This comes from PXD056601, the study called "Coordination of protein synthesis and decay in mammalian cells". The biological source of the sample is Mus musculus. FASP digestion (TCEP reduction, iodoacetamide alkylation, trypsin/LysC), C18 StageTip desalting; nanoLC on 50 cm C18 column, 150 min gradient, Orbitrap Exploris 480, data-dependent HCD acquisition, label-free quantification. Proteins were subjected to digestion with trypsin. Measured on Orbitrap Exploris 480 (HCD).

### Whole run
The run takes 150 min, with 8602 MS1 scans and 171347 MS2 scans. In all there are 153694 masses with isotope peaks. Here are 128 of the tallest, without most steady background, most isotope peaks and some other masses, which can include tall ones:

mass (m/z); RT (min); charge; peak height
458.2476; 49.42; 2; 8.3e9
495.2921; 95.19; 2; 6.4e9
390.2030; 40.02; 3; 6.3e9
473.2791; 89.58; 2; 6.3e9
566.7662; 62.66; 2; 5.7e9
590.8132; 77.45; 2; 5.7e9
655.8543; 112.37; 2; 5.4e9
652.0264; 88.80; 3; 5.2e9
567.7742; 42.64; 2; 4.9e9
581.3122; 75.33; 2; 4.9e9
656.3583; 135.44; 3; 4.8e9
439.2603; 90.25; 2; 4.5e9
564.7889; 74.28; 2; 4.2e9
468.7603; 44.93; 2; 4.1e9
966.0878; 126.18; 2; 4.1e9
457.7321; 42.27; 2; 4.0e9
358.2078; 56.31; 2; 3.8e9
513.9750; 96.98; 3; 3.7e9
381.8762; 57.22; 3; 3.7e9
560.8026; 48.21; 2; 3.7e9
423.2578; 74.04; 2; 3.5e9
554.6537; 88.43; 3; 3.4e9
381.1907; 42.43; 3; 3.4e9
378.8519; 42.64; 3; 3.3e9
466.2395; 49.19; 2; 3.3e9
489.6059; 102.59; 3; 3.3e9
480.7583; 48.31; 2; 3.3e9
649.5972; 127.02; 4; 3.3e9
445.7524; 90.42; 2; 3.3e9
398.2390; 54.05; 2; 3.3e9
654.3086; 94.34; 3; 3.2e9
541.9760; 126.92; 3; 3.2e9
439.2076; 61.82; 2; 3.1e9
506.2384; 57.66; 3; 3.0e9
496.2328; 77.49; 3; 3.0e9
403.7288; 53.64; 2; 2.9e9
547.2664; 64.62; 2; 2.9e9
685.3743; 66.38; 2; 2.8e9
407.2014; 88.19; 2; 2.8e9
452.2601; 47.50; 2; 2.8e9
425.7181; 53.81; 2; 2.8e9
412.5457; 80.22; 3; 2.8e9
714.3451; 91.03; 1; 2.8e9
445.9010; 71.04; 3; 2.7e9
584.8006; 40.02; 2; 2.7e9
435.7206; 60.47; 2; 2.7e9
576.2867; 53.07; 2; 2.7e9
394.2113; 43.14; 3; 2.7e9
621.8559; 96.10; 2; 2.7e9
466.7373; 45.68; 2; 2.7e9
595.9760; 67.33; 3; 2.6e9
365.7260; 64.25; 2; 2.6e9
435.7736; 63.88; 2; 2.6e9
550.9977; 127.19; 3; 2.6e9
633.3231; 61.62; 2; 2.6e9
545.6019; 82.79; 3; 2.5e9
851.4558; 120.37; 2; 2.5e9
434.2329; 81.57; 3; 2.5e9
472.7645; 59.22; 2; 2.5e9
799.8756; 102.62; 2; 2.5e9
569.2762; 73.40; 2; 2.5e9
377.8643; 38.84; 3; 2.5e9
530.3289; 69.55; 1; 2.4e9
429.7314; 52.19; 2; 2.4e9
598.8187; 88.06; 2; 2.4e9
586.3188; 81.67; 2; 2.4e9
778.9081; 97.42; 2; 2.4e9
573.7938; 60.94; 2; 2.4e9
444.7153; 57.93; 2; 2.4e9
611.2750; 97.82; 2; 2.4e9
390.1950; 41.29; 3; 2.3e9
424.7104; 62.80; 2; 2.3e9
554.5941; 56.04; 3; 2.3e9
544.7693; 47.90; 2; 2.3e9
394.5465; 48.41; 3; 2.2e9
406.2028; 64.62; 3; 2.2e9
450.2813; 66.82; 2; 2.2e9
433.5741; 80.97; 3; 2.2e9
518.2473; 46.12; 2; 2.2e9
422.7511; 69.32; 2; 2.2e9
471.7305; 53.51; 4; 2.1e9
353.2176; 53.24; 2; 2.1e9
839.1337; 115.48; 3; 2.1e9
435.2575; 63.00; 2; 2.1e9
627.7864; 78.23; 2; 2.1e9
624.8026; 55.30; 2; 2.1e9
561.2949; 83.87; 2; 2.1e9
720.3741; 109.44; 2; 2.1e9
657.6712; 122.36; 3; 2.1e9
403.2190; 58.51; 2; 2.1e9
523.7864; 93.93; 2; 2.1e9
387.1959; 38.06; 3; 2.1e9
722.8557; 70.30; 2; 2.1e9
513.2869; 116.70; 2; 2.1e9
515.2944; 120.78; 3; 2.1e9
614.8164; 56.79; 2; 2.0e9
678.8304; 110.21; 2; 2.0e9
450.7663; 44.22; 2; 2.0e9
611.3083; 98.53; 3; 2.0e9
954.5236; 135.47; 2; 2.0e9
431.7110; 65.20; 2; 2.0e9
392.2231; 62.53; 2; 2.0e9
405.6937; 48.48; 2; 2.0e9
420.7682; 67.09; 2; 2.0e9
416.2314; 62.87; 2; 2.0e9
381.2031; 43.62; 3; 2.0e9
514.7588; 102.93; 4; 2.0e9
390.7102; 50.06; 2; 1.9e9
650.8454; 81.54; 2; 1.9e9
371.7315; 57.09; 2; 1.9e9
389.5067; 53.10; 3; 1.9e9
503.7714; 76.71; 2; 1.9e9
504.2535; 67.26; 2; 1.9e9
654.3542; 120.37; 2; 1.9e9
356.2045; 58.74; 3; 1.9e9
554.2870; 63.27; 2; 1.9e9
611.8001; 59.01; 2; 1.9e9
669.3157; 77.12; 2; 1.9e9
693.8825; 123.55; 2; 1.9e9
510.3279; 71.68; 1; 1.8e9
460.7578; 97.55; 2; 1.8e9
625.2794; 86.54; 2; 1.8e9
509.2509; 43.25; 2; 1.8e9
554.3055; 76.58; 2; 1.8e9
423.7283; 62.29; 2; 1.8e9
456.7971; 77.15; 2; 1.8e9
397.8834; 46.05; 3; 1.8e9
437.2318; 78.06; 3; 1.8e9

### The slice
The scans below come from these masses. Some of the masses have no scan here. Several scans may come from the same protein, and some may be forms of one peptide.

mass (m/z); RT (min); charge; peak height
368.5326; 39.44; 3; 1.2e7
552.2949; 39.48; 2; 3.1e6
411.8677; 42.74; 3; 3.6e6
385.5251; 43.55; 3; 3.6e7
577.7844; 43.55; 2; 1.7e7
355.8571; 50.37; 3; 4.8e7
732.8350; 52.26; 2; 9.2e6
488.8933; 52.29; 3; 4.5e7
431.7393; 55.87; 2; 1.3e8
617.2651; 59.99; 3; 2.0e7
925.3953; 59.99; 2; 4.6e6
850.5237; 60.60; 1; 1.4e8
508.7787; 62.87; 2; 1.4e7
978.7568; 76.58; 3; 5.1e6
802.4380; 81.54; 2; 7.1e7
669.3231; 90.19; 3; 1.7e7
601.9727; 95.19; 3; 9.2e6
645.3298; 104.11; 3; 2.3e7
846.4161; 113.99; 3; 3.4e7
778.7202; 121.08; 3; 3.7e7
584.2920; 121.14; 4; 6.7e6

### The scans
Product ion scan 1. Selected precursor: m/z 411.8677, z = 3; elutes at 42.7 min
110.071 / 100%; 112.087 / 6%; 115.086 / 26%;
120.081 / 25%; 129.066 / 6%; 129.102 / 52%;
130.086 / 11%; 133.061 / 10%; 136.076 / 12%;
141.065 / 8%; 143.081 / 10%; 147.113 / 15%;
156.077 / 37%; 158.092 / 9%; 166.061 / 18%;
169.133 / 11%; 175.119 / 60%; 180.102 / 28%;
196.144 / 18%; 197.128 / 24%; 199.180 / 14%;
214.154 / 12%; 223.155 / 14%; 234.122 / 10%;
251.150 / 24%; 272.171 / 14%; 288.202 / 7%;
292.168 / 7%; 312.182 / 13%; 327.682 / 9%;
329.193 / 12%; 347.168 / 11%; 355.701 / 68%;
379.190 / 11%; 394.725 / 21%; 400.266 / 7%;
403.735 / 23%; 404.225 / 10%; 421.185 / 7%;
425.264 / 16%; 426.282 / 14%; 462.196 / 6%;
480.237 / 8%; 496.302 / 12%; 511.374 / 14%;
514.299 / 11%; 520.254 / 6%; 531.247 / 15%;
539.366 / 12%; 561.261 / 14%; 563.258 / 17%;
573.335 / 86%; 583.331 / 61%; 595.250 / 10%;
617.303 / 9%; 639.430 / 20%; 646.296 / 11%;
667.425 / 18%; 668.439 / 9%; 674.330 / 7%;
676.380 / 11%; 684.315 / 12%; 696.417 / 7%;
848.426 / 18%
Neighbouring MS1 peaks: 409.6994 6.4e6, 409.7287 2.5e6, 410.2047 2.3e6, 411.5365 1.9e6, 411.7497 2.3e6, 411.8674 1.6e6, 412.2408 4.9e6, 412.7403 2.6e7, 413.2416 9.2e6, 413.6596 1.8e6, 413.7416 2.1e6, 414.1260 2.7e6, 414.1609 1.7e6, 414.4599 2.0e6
Ion assignments: 175.12 (y1) | 272.17 (y2) | 400.27 (y3) | 676.38 (y5) | 848.43 (y7) | 143.08 (b2) | 158.09 (y1-NH3) | 480.24 (y8-NH3 2+) | 115.09 (a2) | 112.09 (immonium R-NH3) | 120.08 (immonium F)
Ranked matches: {"AADQGDFEKPR": "fair, 80%"}
Source protein: Epidermal growth factor receptor kinase substrate 8 (Eps8, Q08509), if the peptide is right

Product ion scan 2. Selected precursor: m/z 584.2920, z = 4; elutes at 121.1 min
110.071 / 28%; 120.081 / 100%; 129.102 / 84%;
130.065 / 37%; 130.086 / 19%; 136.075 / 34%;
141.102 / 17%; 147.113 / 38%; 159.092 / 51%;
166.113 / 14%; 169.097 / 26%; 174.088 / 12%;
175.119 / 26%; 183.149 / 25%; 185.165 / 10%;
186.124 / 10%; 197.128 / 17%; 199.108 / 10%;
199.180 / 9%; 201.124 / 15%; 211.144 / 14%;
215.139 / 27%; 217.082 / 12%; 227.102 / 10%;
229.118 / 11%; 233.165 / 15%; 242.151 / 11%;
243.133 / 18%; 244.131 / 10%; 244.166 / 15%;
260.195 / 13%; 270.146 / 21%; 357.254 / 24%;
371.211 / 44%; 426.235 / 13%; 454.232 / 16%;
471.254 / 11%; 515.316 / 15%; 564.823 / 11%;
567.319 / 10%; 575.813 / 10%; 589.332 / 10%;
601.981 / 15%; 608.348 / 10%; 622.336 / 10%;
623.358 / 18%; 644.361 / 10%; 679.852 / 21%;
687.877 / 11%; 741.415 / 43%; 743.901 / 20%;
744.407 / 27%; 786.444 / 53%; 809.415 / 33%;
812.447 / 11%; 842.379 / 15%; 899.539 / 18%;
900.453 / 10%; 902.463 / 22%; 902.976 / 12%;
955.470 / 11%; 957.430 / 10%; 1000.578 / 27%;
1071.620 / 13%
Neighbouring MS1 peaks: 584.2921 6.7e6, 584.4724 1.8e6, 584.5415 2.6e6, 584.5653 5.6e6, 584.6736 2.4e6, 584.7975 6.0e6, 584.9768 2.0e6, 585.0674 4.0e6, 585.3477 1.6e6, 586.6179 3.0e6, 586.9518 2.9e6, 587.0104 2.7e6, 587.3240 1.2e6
Ion assignments: 175.12 (y1) | 166.11 (y2 2+) | 564.82 (y9 2+) | 622.34 (y10 2+) | 679.85 (y11 2+) | 743.90 (y12 2+) | 809.42 (y13 2+) | 902.46 (y15 2+) | 601.98 (y15 3+) | 174.09 (a2) | 744.41 (y12 2+ iso1)
Ranked matches: {"NSSELSVMKDDVLEILDDRR": "good, 90%"}
Source protein: Epidermal growth factor receptor kinase substrate 8 (Eps8, Q08509)
Probably mixed in: ESKKEDLVFIFWAPESAPLK (4+, m/z 584.32): 147.11 (y1) | 217.08 (b2) | 260.20 (y2) | 515.32 (y5) | 644.36 (y6) | 741.42 (y7) | 812.45 (y8)

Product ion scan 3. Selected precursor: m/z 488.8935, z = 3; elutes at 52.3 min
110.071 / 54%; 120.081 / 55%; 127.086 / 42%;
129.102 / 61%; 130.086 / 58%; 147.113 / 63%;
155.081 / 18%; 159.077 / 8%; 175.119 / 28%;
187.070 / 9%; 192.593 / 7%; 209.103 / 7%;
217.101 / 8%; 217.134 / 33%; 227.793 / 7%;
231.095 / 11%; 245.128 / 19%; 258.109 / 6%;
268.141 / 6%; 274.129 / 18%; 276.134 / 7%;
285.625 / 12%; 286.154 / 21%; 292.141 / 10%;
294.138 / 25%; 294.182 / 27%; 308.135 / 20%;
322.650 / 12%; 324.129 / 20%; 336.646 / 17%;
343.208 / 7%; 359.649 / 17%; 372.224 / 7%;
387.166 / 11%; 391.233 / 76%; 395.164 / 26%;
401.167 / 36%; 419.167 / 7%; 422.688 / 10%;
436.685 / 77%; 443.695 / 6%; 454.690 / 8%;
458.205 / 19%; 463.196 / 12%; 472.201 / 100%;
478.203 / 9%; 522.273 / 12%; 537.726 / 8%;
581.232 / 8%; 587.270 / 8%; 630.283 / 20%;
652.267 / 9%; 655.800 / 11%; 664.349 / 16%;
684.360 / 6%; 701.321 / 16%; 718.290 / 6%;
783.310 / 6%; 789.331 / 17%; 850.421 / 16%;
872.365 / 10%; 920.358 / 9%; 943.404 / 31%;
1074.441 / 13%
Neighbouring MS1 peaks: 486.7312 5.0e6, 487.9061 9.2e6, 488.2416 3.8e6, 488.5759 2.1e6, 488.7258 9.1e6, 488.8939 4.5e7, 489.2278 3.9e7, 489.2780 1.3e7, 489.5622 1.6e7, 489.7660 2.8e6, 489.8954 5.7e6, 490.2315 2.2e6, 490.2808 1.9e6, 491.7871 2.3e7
Ion assignments: 147.11 (y1) | 294.18 (y2) | 391.23 (y3) | 522.27 (y4) | 664.35 (y6) | 587.27 (y11 2+) | 655.80 (y12 2+) | 155.08 (b2) | 292.14 (b3) | 478.20 (b5) | 308.14 (b6 2+) | 336.65 (b7 2+) | 401.17 (b8 2+) | 872.37 (b9) | 436.69 (b9 2+) | 943.40 (b10) | 472.20 (b10 2+) | 1074.44 (b11) | 537.73 (b11 2+) | 129.10 (y1-H2O) | 130.09 (y1-NH3) | 274.13 (b3-H2O) | 783.31 (b8-H2O) | 463.20 (b10-H2O 2+) | 127.09 (a2) | 159.08 (internal-AD-CO) | 187.07 (internal-AD) | 209.10 (internal-HA) | 217.13 (internal-PF-CO) | 245.13 (internal-PF) | 258.11 (internal-GEA) | 324.13 (internal-HAD) | 395.16 (internal-HGEA) | 110.07 (immonium H) | 120.08 (immonium F)
Ranked matches: {"GPHADHGEAAMPFK": "firm, 99%"}
Source protein: Epidermal growth factor receptor kinase substrate 8 (Eps8, Q08509)

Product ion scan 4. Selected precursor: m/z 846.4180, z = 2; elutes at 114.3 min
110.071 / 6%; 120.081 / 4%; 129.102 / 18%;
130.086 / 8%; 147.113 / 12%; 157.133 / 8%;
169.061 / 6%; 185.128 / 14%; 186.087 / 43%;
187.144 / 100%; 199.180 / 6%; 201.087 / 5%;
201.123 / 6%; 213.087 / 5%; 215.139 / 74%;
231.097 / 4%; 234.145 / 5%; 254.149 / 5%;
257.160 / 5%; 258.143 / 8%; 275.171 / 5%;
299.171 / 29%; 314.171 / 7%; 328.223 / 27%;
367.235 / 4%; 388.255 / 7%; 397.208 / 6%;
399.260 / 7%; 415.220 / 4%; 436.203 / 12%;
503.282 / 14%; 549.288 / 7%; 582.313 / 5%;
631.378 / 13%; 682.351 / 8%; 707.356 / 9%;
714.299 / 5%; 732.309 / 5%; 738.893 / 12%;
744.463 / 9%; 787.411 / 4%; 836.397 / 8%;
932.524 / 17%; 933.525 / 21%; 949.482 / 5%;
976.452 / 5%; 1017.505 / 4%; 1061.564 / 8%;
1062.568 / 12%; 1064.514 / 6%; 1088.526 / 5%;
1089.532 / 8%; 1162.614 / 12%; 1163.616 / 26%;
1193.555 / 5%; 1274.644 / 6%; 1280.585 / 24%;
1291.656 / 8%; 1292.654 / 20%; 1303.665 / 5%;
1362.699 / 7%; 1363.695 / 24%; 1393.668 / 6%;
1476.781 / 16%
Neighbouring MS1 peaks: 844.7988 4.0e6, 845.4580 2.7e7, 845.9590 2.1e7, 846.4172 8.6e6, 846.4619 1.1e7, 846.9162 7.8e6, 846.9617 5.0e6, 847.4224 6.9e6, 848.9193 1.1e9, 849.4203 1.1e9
Ion assignments: 147.11 (y1) | 234.15 (y2) | 436.20 (y4) | 549.29 (y5) | 707.36 (y7) | 836.40 (y8) | 949.48 (y9) | 1064.51 (y10) | 1193.56 (y11) | 1280.59 (y12) | 1393.67 (y13) | 186.09 (b2) | 299.17 (b3) | 129.10 (y1-H2O) | 130.09 (y1-NH3) | 169.06 (b2-NH3)
Ranked matches: {"ANLISEDIESAISDSK": "firm, 99%"}
Source protein: Epidermal growth factor receptor kinase substrate 8 (Eps8, Q08509)

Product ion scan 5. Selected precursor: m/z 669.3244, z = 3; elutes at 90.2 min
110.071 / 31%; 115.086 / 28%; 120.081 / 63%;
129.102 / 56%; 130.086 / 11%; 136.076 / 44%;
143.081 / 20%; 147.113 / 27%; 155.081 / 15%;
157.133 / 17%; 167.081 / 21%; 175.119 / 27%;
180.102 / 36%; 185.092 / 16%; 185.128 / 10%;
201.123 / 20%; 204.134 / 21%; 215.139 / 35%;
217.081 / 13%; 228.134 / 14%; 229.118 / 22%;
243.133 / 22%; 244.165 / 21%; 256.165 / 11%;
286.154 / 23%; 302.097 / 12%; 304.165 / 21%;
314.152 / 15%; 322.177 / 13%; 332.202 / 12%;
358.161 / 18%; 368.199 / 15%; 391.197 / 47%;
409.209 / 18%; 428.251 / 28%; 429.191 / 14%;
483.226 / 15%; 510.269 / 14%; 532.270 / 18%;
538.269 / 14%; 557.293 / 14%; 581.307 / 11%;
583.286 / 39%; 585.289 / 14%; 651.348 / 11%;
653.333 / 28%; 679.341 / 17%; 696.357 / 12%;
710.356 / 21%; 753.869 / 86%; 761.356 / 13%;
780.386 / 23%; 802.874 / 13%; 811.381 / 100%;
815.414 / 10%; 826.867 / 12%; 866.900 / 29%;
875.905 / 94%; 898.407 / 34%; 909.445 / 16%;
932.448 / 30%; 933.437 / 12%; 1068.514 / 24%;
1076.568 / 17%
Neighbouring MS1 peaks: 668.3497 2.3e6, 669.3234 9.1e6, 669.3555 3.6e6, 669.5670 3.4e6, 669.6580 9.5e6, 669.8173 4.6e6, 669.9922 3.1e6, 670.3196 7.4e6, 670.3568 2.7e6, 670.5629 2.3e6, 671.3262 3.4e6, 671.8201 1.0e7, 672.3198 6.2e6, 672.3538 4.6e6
Ion assignments: 175.12 (y1) | 581.31 (y9 2+) | 653.33 (y11 2+) | 710.36 (y12 2+) | 753.87 (y13 2+) | 811.38 (y14 2+) | 875.91 (y15 2+) | 932.45 (y16 2+) | 143.08 (b2) | 256.17 (b3) | 815.41 (y6-NH3) | 802.87 (y14-NH3 2+) | 866.90 (y15-H2O 2+) | 115.09 (a2) | 358.16 (internal-LED)
Ranked matches: {"AALEDSNGSSELQEIMRR": "good, 90%"}
Source protein: Epidermal growth factor receptor kinase substrate 8 (Eps8, Q08509)

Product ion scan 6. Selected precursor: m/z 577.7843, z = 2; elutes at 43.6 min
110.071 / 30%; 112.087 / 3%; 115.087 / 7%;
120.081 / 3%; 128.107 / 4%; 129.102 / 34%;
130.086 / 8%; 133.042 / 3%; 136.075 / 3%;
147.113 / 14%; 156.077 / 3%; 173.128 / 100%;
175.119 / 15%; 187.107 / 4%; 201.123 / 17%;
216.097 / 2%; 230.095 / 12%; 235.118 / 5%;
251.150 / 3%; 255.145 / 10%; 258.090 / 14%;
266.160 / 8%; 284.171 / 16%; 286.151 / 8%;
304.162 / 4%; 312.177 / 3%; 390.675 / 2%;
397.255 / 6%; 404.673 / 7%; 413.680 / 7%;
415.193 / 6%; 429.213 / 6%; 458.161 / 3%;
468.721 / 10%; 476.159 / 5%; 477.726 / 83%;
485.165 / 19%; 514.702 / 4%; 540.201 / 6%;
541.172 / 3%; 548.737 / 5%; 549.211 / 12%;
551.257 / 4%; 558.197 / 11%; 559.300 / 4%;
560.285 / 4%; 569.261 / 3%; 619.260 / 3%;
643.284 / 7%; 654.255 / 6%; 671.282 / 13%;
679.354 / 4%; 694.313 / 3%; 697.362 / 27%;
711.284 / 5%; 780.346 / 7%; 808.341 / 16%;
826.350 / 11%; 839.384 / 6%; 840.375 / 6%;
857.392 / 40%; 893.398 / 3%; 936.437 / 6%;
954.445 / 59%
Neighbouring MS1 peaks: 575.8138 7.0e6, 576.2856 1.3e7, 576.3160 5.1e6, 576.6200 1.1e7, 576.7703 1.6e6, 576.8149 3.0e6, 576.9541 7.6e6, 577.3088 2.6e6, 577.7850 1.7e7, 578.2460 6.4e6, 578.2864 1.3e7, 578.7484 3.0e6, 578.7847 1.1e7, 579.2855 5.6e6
Ion assignments: 147.11 (y1) | 284.17 (y2) | 397.26 (y3) | 697.36 (y6) | 857.39 (y7) | 954.45 (y8) | 477.73 (y8 2+) | 201.12 (b2) | 129.10 (y1-H2O) | 130.09 (y1-NH3) | 266.16 (y2-H2O) | 679.35 (y6-H2O) | 839.38 (y7-H2O) | 936.44 (y8-H2O) | 468.72 (y8-H2O 2+) | 173.13 (a2) | 230.10 (internal-PC(+57.02)-CO) | 251.15 (internal-LH) | 258.09 (internal-PC(+57.02)) | 558.20 (internal-PC(+57.02)GNE) | 671.28 (internal-PC(+57.02)GNEL) | 110.07 (immonium H) | 133.04 (immonium C(cam))
Ranked matches: {"TVPC(+57.02)GNELHK": "firm, 99%"}
Source protein: Ras-related protein Rab-31 (Rab31, Q921E2)

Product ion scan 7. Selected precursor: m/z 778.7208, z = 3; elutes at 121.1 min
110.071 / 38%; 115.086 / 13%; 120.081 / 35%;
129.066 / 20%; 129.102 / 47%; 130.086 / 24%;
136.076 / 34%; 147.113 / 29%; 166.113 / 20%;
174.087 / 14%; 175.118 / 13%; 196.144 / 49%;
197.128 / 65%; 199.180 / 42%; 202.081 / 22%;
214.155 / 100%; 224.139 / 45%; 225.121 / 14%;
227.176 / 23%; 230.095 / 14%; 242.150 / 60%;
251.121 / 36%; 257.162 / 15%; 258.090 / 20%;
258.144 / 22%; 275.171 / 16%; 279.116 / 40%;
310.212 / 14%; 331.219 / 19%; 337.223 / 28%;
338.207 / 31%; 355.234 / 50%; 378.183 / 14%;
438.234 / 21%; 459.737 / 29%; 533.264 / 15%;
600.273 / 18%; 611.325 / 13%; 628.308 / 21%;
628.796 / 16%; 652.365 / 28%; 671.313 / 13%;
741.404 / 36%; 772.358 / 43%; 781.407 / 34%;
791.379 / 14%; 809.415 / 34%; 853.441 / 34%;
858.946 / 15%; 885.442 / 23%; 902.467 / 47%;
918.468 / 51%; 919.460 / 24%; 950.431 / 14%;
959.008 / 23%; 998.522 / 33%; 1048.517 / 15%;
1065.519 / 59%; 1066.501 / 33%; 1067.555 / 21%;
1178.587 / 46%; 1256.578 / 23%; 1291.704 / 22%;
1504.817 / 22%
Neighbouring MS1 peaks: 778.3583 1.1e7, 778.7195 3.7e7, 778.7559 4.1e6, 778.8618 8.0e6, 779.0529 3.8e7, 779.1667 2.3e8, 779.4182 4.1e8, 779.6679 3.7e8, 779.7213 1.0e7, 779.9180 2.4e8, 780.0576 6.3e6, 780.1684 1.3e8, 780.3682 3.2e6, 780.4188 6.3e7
The same neutral mass as scan 2, in a different charge state and at about the same time. Recurring here: scan 2's y1, y2 2+, y13 2+ and y15 2+.
Ion assignments: 175.12 (y1) | 331.22 (y2) | 166.11 (y2 2+) | 809.42 (y13 2+) | 858.95 (y14 2+) | 902.47 (y15 2+) | 959.01 (y16 2+) | 202.08 (b2) | 174.09 (a2)
Ranked matches: {"NSSELSVMKDDVLEILDDRR": "good, 90%"}
Source protein: Epidermal growth factor receptor kinase substrate 8 (Eps8, Q08509)
Probably mixed in: QLLLTADDRVNPC(+57.02)IGGVILFHETLYQK (4+, m/z 779.16): 147.11 (y1) | 242.15 (b2) | 275.17 (y2) | 355.23 (b3) | 438.23 (y3) | 652.37 (y5) | 781.41 (y6) | 918.47 (y7) | 1291.70 (y10) | 1504.82 (y13)

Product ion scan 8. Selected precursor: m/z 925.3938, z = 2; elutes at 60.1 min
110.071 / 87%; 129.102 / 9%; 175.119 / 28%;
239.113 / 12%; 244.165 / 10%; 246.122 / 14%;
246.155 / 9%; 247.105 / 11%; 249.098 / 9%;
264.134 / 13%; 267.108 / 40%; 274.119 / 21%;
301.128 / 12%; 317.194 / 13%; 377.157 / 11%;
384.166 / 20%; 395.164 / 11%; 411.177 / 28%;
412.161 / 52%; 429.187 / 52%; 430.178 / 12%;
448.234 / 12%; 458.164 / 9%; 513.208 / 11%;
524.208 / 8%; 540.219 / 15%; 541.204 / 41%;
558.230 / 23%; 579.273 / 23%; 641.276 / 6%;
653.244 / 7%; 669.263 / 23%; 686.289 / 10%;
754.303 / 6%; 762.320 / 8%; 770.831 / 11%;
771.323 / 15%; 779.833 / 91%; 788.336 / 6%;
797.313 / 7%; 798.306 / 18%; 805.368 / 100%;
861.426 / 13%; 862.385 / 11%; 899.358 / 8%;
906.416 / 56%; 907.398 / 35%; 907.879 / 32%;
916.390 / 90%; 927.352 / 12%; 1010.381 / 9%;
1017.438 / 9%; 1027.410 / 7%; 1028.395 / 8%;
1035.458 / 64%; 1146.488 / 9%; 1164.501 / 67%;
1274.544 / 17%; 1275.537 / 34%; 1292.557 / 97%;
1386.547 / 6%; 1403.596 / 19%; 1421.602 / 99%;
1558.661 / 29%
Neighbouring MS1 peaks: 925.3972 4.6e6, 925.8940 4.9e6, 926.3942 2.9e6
Ion assignments: 175.12 (y1) | 246.16 (y2) | 317.19 (y3) | 448.23 (y4) | 579.27 (y5) | 805.37 (y7) | 906.42 (y8) | 1035.46 (y9) | 1164.50 (y10) | 1292.56 (y11) | 1421.60 (y12) | 1558.66 (y13) | 779.83 (y13 2+) | 429.19 (b3) | 558.23 (b4) | 686.29 (b5) | 788.34 (y7-NH3) | 1146.49 (y10-H2O) | 1274.54 (y11-H2O) | 1275.54 (y11-NH3) | 1403.60 (y12-H2O) | 770.83 (y13-H2O 2+) | 771.32 (y13-NH3 2+) | 274.12 (b2-H2O) | 411.18 (b3-H2O) | 412.16 (b3-NH3) | 540.22 (b4-H2O) | 541.20 (b4-NH3) | 669.26 (b5-NH3) | 797.31 (b6-H2O) | 798.31 (b6-NH3) | 927.35 (b7-NH3) | 1027.41 (b8-H2O) | 1028.40 (b8-NH3) | 264.13 (a2) | 916.39 (p-H2O 2+) | 239.11 (internal-HE-CO) | 249.10 (internal-HE-H2O) | 267.11 (internal-HE) | 301.13 (internal-YH) | 377.16 (internal-HEQ-H2O) | 395.16 (internal-HEQ) | 524.21 (internal-HEQE) | 110.07 (immonium H)
Ranked matches: {"QYHEQEETPEMMAAR": "firm, 99%"}
Source protein: Epidermal growth factor receptor kinase substrate 8 (Eps8, Q08509)

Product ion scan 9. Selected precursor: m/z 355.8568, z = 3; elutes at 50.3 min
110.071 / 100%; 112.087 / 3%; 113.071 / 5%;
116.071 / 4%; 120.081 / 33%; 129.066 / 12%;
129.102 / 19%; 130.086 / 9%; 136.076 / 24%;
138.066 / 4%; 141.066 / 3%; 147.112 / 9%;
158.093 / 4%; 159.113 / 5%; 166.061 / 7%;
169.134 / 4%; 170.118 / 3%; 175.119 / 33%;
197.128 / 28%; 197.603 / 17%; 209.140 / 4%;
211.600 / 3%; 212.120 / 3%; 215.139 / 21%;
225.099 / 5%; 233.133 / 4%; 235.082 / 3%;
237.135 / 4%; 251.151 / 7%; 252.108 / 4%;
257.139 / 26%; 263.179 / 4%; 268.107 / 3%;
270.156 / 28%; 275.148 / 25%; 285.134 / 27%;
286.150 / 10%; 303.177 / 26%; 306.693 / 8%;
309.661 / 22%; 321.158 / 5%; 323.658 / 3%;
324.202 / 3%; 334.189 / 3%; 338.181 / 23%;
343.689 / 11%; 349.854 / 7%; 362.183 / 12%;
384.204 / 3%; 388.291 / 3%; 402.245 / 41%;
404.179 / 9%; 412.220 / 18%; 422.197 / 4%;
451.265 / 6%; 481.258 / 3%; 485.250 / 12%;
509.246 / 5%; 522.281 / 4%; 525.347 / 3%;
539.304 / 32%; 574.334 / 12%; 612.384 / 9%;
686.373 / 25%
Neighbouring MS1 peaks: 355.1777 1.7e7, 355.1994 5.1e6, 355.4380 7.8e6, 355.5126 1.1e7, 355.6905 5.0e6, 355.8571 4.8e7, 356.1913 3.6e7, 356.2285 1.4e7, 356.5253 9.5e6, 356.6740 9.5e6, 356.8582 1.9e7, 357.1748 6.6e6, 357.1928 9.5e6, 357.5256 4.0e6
Ion assignments: 175.12 (y1) | 303.18 (y2) | 402.25 (y3) | 539.30 (y4) | 270.16 (y4 2+) | 686.37 (y5) | 343.69 (y5 2+) | 412.22 (y6 2+) | 275.15 (y6 3+) | 158.09 (y1-NH3) | 286.15 (y2-NH3) | 522.28 (y4-NH3) | 362.18 (b3-H2O) | 509.25 (b4-H2O) | 323.66 (b5-H2O 2+) | 215.14 (a2) | 349.85 (p-H2O 3+) | 209.14 (internal-HV-CO) | 237.14 (internal-HV) | 251.15 (internal-IH) | 257.14 (internal-HF-CO) | 285.13 (internal-HF) | 384.20 (internal-FHV) | 110.07 (immonium H) | 112.09 (immonium R-NH3) | 120.08 (immonium F)
Ranked matches: {"EIHFHVQR": "firm, 99%"}
Source protein: Lysocardiolipin acyltransferase 1 (Lclat1, Q3UN02)

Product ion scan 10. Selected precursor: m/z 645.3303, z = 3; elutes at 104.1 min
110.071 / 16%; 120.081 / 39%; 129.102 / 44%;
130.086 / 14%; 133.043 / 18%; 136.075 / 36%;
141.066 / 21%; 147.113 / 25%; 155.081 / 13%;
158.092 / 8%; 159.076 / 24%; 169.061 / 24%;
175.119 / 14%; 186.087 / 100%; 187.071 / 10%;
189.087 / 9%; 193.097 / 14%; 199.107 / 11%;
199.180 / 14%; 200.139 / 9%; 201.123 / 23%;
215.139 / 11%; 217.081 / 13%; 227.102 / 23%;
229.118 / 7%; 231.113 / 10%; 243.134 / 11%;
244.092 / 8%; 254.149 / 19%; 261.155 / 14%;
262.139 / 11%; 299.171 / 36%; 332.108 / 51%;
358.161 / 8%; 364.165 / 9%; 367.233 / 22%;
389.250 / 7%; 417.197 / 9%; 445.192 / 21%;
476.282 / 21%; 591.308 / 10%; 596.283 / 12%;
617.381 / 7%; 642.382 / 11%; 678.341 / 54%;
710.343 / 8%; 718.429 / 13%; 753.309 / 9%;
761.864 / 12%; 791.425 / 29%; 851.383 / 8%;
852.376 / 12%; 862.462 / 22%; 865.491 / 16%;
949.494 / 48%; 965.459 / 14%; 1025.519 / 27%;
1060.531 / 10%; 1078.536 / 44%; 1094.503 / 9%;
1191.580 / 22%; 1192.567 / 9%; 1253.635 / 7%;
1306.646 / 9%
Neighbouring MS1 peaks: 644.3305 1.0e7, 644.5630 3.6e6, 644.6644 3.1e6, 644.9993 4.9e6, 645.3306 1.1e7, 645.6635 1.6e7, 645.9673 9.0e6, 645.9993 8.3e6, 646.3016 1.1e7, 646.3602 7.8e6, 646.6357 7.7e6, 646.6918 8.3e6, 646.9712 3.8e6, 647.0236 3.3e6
Compared with scan 4, this peptide measures about 242.15 Da heavier. Shared peaks include that scan's b2, b3 and y1. Moved by the same mass: scan 4's y2 to 476.28 (y5 here), y4 to 678.34 (y7 here), y5 to 791.43 (y8 here), y7 to 949.49 (y10 here), y8 to 1078.54 (y11 here).
Ion assignments: 147.11 (y1) | 261.16 (y3) | 389.25 (y4) | 476.28 (y5) | 591.31 (y6) | 678.34 (y7) | 791.43 (y8) | 862.46 (y9) | 949.49 (y10) | 1078.54 (y11) | 1306.65 (y13) | 761.86 (y15 2+) | 186.09 (b2) | 299.17 (b3) | 129.10 (y1-H2O) | 130.09 (y1-NH3) | 1060.53 (y11-H2O) | 169.06 (b2-NH3) | 158.09 (a2) | 141.07 (internal-SA-H2O) | 159.08 (internal-SA) | 189.09 (internal-SE-CO) | 201.12 (internal-IS) | 215.14 (internal-IE-CO) | 217.08 (internal-SE) | 229.12 (internal-DI) | 243.13 (internal-IE) | 332.11 (internal-SED) | 358.16 (internal-EDI) | 445.19 (internal-ISED)
Ranked matches: {"ANLISEDIESAISDSKGGK": "firm, 99%"}
Source protein: Epidermal growth factor receptor kinase substrate 8 (Eps8, Q08509)
Probably mixed in: DAGYEFDIC(+57.02)FTSVQKR (3+, m/z 645.97): 175.12 (y1) | 187.07 (b2) | 244.09 (b3) | 865.49 (y7) | 1025.52 (y8) | 1253.64 (y10)

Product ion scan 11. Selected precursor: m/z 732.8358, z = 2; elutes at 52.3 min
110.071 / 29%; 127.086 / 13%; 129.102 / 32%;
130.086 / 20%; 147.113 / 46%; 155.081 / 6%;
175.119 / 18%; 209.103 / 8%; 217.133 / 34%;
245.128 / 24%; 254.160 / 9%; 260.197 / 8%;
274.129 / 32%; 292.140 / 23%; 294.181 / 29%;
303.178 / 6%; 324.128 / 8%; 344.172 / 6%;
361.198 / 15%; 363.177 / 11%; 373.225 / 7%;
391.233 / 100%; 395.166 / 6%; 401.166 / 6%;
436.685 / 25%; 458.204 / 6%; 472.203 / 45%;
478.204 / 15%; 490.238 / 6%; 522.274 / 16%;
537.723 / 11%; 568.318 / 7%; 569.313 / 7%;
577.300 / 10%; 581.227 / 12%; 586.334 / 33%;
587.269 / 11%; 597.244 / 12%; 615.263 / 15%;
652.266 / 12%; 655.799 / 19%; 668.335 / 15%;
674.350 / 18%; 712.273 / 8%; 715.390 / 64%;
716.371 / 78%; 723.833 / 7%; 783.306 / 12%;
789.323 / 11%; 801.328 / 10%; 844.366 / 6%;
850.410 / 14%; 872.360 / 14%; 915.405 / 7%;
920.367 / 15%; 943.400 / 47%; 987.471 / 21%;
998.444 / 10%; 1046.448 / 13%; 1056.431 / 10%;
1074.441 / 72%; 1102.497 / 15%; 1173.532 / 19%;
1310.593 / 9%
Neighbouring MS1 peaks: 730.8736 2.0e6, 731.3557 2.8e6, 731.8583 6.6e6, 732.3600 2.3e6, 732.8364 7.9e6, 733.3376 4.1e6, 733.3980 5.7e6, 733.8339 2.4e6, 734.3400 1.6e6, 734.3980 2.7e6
Same neutral mass as scan 3, in a different charge state and at about the same time. Recurring here: scan 3's b11, b11 2+, y1, y2, y3, y4, y11 2+ and y12 2+.
Ion assignments: 147.11 (y1) | 294.18 (y2) | 391.23 (y3) | 522.27 (y4) | 850.41 (y8) | 987.47 (y9) | 1102.50 (y10) | 1173.53 (y11) | 587.27 (y11 2+) | 1310.59 (y12) | 655.80 (y12 2+) | 155.08 (b2) | 292.14 (b3) | 363.18 (b4) | 478.20 (b5) | 615.26 (b6) | 801.33 (b8) | 401.17 (b8 2+) | 872.36 (b9) | 436.69 (b9 2+) | 943.40 (b10) | 472.20 (b10 2+) | 1074.44 (b11) | 537.72 (b11 2+) | 129.10 (y1-H2O) | 130.09 (y1-NH3) | 373.23 (y3-H2O) | 274.13 (b3-H2O) | 1056.43 (b11-H2O) | 127.09 (a2) | 844.37 (a9) | 915.41 (a10) | 1046.45 (a11) | 723.83 (p-H2O 2+) | 209.10 (internal-HA) | 217.13 (internal-PF-CO) | 245.13 (internal-PF) | 324.13 (internal-HAD) | 395.17 (internal-HGEA) | 110.07 (immonium H)
Ranked matches: {"GPHADHGEAAMPFK": "firm, 99%"}
Source protein: Epidermal growth factor receptor kinase substrate 8 (Eps8, Q08509)

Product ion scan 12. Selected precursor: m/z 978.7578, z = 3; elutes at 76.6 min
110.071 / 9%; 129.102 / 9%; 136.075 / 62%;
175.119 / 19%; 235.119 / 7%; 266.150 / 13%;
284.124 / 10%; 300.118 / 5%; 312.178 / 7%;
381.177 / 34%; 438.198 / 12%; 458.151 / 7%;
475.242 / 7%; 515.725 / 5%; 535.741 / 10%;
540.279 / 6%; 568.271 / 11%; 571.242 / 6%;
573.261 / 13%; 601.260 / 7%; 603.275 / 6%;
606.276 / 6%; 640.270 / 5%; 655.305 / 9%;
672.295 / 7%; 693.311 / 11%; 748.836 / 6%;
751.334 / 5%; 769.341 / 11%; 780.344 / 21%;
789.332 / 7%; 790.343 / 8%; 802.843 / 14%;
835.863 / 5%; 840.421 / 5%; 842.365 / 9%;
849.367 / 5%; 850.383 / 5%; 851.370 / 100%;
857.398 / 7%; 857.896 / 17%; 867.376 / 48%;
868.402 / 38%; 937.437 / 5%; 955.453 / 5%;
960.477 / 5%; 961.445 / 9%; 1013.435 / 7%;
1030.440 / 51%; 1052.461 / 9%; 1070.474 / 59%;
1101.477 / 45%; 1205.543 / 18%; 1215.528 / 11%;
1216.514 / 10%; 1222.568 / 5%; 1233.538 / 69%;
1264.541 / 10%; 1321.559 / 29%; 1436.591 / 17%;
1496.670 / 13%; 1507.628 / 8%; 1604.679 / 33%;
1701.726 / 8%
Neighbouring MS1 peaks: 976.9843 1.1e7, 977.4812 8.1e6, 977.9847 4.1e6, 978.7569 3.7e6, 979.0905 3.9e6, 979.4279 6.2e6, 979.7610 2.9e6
Ion assignments: 175.12 (y1) | 312.18 (y2) | 475.24 (y3) | 606.28 (y4) | 693.31 (y5) | 780.34 (y6) | 867.38 (y7) | 1030.44 (y8) | 515.73 (y8 2+) | 1101.48 (y9) | 1264.54 (y10) | 1321.56 (y11) | 1436.59 (y12) | 1507.63 (y13) | 1604.68 (y14) | 802.84 (y14 2+) | 1701.73 (y15) | 851.37 (y15 2+) | 568.27 (b5) | 655.31 (b6) | 769.34 (b7) | 955.45 (b9) | 1070.47 (b10) | 535.74 (b10 2+) | 1233.54 (b11) | 835.86 (b16 2+) | 849.37 (y7-H2O) | 842.37 (y15-H2O 2+) | 751.33 (b7-H2O) | 937.44 (b9-H2O) | 1052.46 (b10-H2O) | 1215.53 (b11-H2O) | 1216.51 (b11-NH3) | 540.28 (a5) | 1205.54 (a11) | 266.15 (internal-PPA) | 284.12 (internal-PAD) | 381.18 (internal-PPAD) | 438.20 (internal-PPADG) | 601.26 (internal-PPADGY) | 110.07 (immonium H) | 136.08 (immonium Y)
Ranked matches: {"LSTEHSNVSDYPPADGYAYSSSMYHR": "firm, 99%"}
Source protein: Epidermal growth factor receptor kinase substrate 8 (Eps8, Q08509)

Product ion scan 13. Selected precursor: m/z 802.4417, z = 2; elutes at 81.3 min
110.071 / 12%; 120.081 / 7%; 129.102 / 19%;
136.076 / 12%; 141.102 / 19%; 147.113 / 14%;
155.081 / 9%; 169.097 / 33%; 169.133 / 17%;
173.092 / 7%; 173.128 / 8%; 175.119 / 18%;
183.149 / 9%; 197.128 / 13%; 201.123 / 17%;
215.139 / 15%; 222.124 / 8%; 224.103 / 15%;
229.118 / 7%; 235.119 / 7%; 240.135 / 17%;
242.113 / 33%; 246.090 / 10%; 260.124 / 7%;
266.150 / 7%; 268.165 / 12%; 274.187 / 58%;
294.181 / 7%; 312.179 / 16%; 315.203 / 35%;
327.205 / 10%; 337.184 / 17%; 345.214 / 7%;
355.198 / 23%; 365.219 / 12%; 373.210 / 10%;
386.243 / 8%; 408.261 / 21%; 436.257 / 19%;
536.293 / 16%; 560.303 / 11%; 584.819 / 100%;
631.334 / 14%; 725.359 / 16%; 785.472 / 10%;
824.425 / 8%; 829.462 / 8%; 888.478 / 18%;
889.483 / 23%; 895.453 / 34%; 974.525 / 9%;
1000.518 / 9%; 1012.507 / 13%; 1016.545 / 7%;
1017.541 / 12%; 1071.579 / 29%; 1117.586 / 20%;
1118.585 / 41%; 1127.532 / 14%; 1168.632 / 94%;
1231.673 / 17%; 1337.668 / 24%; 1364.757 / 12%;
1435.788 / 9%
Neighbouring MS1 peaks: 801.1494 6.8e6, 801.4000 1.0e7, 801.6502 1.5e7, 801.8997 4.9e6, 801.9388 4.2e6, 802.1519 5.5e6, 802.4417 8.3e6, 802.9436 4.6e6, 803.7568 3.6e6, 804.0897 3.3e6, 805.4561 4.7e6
Ion assignments: 175.12 (y1) | 274.19 (y2) | 974.53 (y9) | 1071.58 (y10) | 536.29 (y10 2+) | 1168.63 (y11) | 584.82 (y11 2+) | 1364.76 (y13) | 1435.79 (y14) | 169.10 (b2) | 240.14 (b3) | 337.18 (b4) | 436.26 (b5) | 222.12 (b3-H2O) | 141.10 (a2) | 408.26 (a5) | 266.15 (internal-PAP) | 268.17 (internal-APV) | 294.18 (internal-PVP) | 355.20 (internal-PGTV) | 365.22 (internal-PAPV)
Ranked matches: {"APAPVPPGTVTQVDVR": "firm, 99%"}
Source protein: Epidermal growth factor receptor kinase substrate 8 (Eps8, Q08509)
Probably mixed in: ATSLLTQSGLASSAPAK (2+, m/z 801.94): 147.11 (y1) | 173.09 (b2) | 260.12 (b3) | 315.20 (y3) | 373.21 (b4) | 560.30 (y6) | 888.48 (y10) | 1117.59 (y12)

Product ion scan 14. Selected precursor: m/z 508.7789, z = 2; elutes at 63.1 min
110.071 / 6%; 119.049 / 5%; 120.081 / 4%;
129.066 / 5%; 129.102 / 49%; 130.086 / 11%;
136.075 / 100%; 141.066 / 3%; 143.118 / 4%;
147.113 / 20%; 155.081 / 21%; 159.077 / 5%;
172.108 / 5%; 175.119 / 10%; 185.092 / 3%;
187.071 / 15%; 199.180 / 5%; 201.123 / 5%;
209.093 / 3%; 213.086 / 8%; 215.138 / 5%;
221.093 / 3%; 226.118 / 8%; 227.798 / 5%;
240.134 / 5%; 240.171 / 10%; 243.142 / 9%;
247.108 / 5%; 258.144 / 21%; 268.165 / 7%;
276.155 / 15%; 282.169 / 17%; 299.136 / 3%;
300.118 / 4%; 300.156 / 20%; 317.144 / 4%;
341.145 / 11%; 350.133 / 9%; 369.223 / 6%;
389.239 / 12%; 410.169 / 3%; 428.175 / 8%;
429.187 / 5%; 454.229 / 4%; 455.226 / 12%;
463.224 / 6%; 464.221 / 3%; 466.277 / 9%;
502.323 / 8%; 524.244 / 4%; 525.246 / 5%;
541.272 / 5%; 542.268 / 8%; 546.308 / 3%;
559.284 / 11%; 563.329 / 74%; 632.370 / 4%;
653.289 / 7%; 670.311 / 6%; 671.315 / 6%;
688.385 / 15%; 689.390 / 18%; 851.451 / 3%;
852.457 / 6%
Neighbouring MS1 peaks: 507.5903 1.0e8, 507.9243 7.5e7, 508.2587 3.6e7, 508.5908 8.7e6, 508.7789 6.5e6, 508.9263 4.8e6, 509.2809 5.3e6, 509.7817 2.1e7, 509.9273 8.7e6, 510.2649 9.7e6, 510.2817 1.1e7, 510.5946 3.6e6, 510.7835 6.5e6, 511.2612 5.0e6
Ion assignments: 175.12 (y1) | 369.22 (y3) | 466.28 (y4) | 563.33 (y5) | 282.17 (y5 2+) | 187.07 (b2) | 341.15 (b4) | 454.23 (b5) | 546.31 (y5-NH3) | 159.08 (a2) | 268.17 (internal-PGI)
Ranked matches: {"ADPGIPPPPR": "firm, 99%"}
Source protein: Epidermal growth factor receptor kinase substrate 8 (Eps8, Q08509)
Probably mixed in: KNPDSQYGELIEK (3+, m/z 507.59): 147.11 (y1) | 276.16 (y2) | 389.24 (y3) | 455.23 (b4) | 502.32 (y4) | 670.31 (b6) | 688.39 (y6) | 851.45 (y7)

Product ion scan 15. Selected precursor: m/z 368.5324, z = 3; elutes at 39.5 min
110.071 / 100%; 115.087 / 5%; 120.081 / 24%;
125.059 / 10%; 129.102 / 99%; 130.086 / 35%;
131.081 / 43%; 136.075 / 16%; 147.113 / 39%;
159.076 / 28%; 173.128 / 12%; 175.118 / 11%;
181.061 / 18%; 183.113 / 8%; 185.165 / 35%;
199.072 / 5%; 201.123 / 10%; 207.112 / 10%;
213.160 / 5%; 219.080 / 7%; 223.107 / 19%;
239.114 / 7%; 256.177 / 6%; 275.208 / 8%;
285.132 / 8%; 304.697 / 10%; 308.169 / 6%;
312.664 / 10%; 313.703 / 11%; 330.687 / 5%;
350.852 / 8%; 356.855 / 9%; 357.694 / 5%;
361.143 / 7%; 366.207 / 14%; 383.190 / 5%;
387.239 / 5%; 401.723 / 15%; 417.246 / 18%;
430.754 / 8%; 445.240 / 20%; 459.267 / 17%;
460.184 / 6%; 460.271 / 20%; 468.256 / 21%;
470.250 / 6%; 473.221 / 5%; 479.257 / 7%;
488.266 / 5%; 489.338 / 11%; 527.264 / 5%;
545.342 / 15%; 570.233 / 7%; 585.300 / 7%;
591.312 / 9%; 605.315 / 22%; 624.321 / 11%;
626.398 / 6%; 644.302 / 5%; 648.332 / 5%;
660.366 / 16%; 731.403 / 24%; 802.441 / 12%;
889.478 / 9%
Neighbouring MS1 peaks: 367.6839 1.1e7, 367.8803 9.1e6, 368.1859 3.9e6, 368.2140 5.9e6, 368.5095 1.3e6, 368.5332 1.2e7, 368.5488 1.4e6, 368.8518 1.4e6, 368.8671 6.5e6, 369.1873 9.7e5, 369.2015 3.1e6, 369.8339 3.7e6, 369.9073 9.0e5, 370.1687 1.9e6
Ion assignments: 147.11 (y1) | 275.21 (y2) | 489.34 (y4) | 626.40 (y5) | 313.70 (y5 2+) | 387.24 (y6 2+) | 430.75 (y7 2+) | 488.27 (y8 2+) | 129.10 (y1-H2O) | 130.09 (y1-NH3) | 304.70 (y5-H2O 2+) | 479.26 (y8-H2O 2+) | 460.18 (b4-H2O) | 110.07 (immonium H) | 120.08 (immonium F)
Ranked matches: {"QDSFHTLKK": "firm, 99%"}
Source protein: Ras-related protein Rab-31 (Rab31, Q921E2)
Probably mixed in: VLSAADKGNVK (3+, m/z 367.88): 213.16 (b2) | 417.25 (y4) | 545.34 (y5) | 660.37 (y6) | 731.40 (y7) | 802.44 (y8) | 889.48 (y9)

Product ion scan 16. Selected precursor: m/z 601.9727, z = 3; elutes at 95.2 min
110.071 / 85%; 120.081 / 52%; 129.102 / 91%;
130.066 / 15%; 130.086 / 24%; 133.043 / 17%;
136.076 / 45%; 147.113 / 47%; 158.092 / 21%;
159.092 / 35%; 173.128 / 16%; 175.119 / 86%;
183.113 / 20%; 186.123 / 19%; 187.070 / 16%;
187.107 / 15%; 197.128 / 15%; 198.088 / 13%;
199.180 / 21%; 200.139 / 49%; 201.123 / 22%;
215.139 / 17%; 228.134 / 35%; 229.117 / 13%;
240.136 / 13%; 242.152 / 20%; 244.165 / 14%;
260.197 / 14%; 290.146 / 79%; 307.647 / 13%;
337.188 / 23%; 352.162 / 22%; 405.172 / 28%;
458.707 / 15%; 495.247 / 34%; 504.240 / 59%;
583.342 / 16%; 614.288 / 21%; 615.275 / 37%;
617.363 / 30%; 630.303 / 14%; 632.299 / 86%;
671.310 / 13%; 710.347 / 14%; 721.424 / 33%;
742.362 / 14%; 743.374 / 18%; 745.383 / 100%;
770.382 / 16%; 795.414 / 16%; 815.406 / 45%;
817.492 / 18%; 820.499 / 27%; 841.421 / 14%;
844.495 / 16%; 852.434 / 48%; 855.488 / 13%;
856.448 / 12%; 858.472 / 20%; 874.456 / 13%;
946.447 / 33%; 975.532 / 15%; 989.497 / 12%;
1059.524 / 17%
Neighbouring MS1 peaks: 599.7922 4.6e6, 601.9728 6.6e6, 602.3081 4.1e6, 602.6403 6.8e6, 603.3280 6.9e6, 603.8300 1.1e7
Ion assignments: 175.12 (y1) | 290.15 (y2) | 405.17 (y3) | 504.24 (y4) | 632.30 (y5) | 745.38 (y6) | 858.47 (y7) | 186.12 (b2) | 815.41 (b7) | 946.45 (b8) | 1059.52 (b9) | 158.09 (y1-NH3) | 614.29 (y5-H2O) | 615.28 (y5-NH3) | 307.65 (y5-H2O 2+) | 159.09 (immonium W)
Ranked matches: {"GKVWTQDMILQVDDR": "firm, 99%"}
Source protein: Epidermal growth factor receptor kinase substrate 8 (Eps8, Q08509)

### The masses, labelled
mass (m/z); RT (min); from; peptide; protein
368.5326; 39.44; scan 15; QDSFHTLKK; Rab31
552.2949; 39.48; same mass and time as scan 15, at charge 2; QDSFHTLKK; Rab31
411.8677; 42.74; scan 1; AADQGDFEKPR (uncertain); Eps8, if the peptide is right
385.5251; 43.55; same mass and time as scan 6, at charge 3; TVPC(+57.02)GNELHK; Rab31
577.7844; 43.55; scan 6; TVPC(+57.02)GNELHK; Rab31
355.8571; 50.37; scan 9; EIHFHVQR; Lclat1
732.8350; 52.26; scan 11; GPHADHGEAAMPFK; Eps8
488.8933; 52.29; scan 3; GPHADHGEAAMPFK; Eps8
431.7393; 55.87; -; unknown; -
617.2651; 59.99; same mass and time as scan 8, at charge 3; QYHEQEETPEMMAAR; Eps8
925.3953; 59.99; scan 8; QYHEQEETPEMMAAR; Eps8
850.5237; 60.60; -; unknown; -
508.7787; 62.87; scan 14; ADPGIPPPPR; Eps8
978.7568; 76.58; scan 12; LSTEHSNVSDYPPADGYAYSSSMYHR; Eps8
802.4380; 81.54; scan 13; APAPVPPGTVTQVDVR; Eps8
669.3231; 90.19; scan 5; AALEDSNGSSELQEIMRR; Eps8
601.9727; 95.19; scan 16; GKVWTQDMILQVDDR; Eps8
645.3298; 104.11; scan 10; ANLISEDIESAISDSKGGK; Eps8
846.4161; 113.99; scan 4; ANLISEDIESAISDSK; Eps8
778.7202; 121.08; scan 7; NSSELSVMKDDVLEILDDRR; Eps8
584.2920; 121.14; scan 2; NSSELSVMKDDVLEILDDRR; Eps8

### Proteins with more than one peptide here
- Scans 2, 3, 4, 5, 7, 8, 10, 11, 12, 13, 14 and 16: 10 peptides of Epidermal growth factor receptor kinase substrate 8 (Eps8, Q08509). These scans cover residues 98-112, 173-191, 205-230, 251-265, 474-513, 545-564 and 781-798 of its 821 residues. Scan 1 may belong here too.
- Scans 6 and 15: 2 peptides of Ras-related protein Rab-31 (Rab31, Q921E2). These scans cover residues 47-56 and 91-99 of its 195 residues.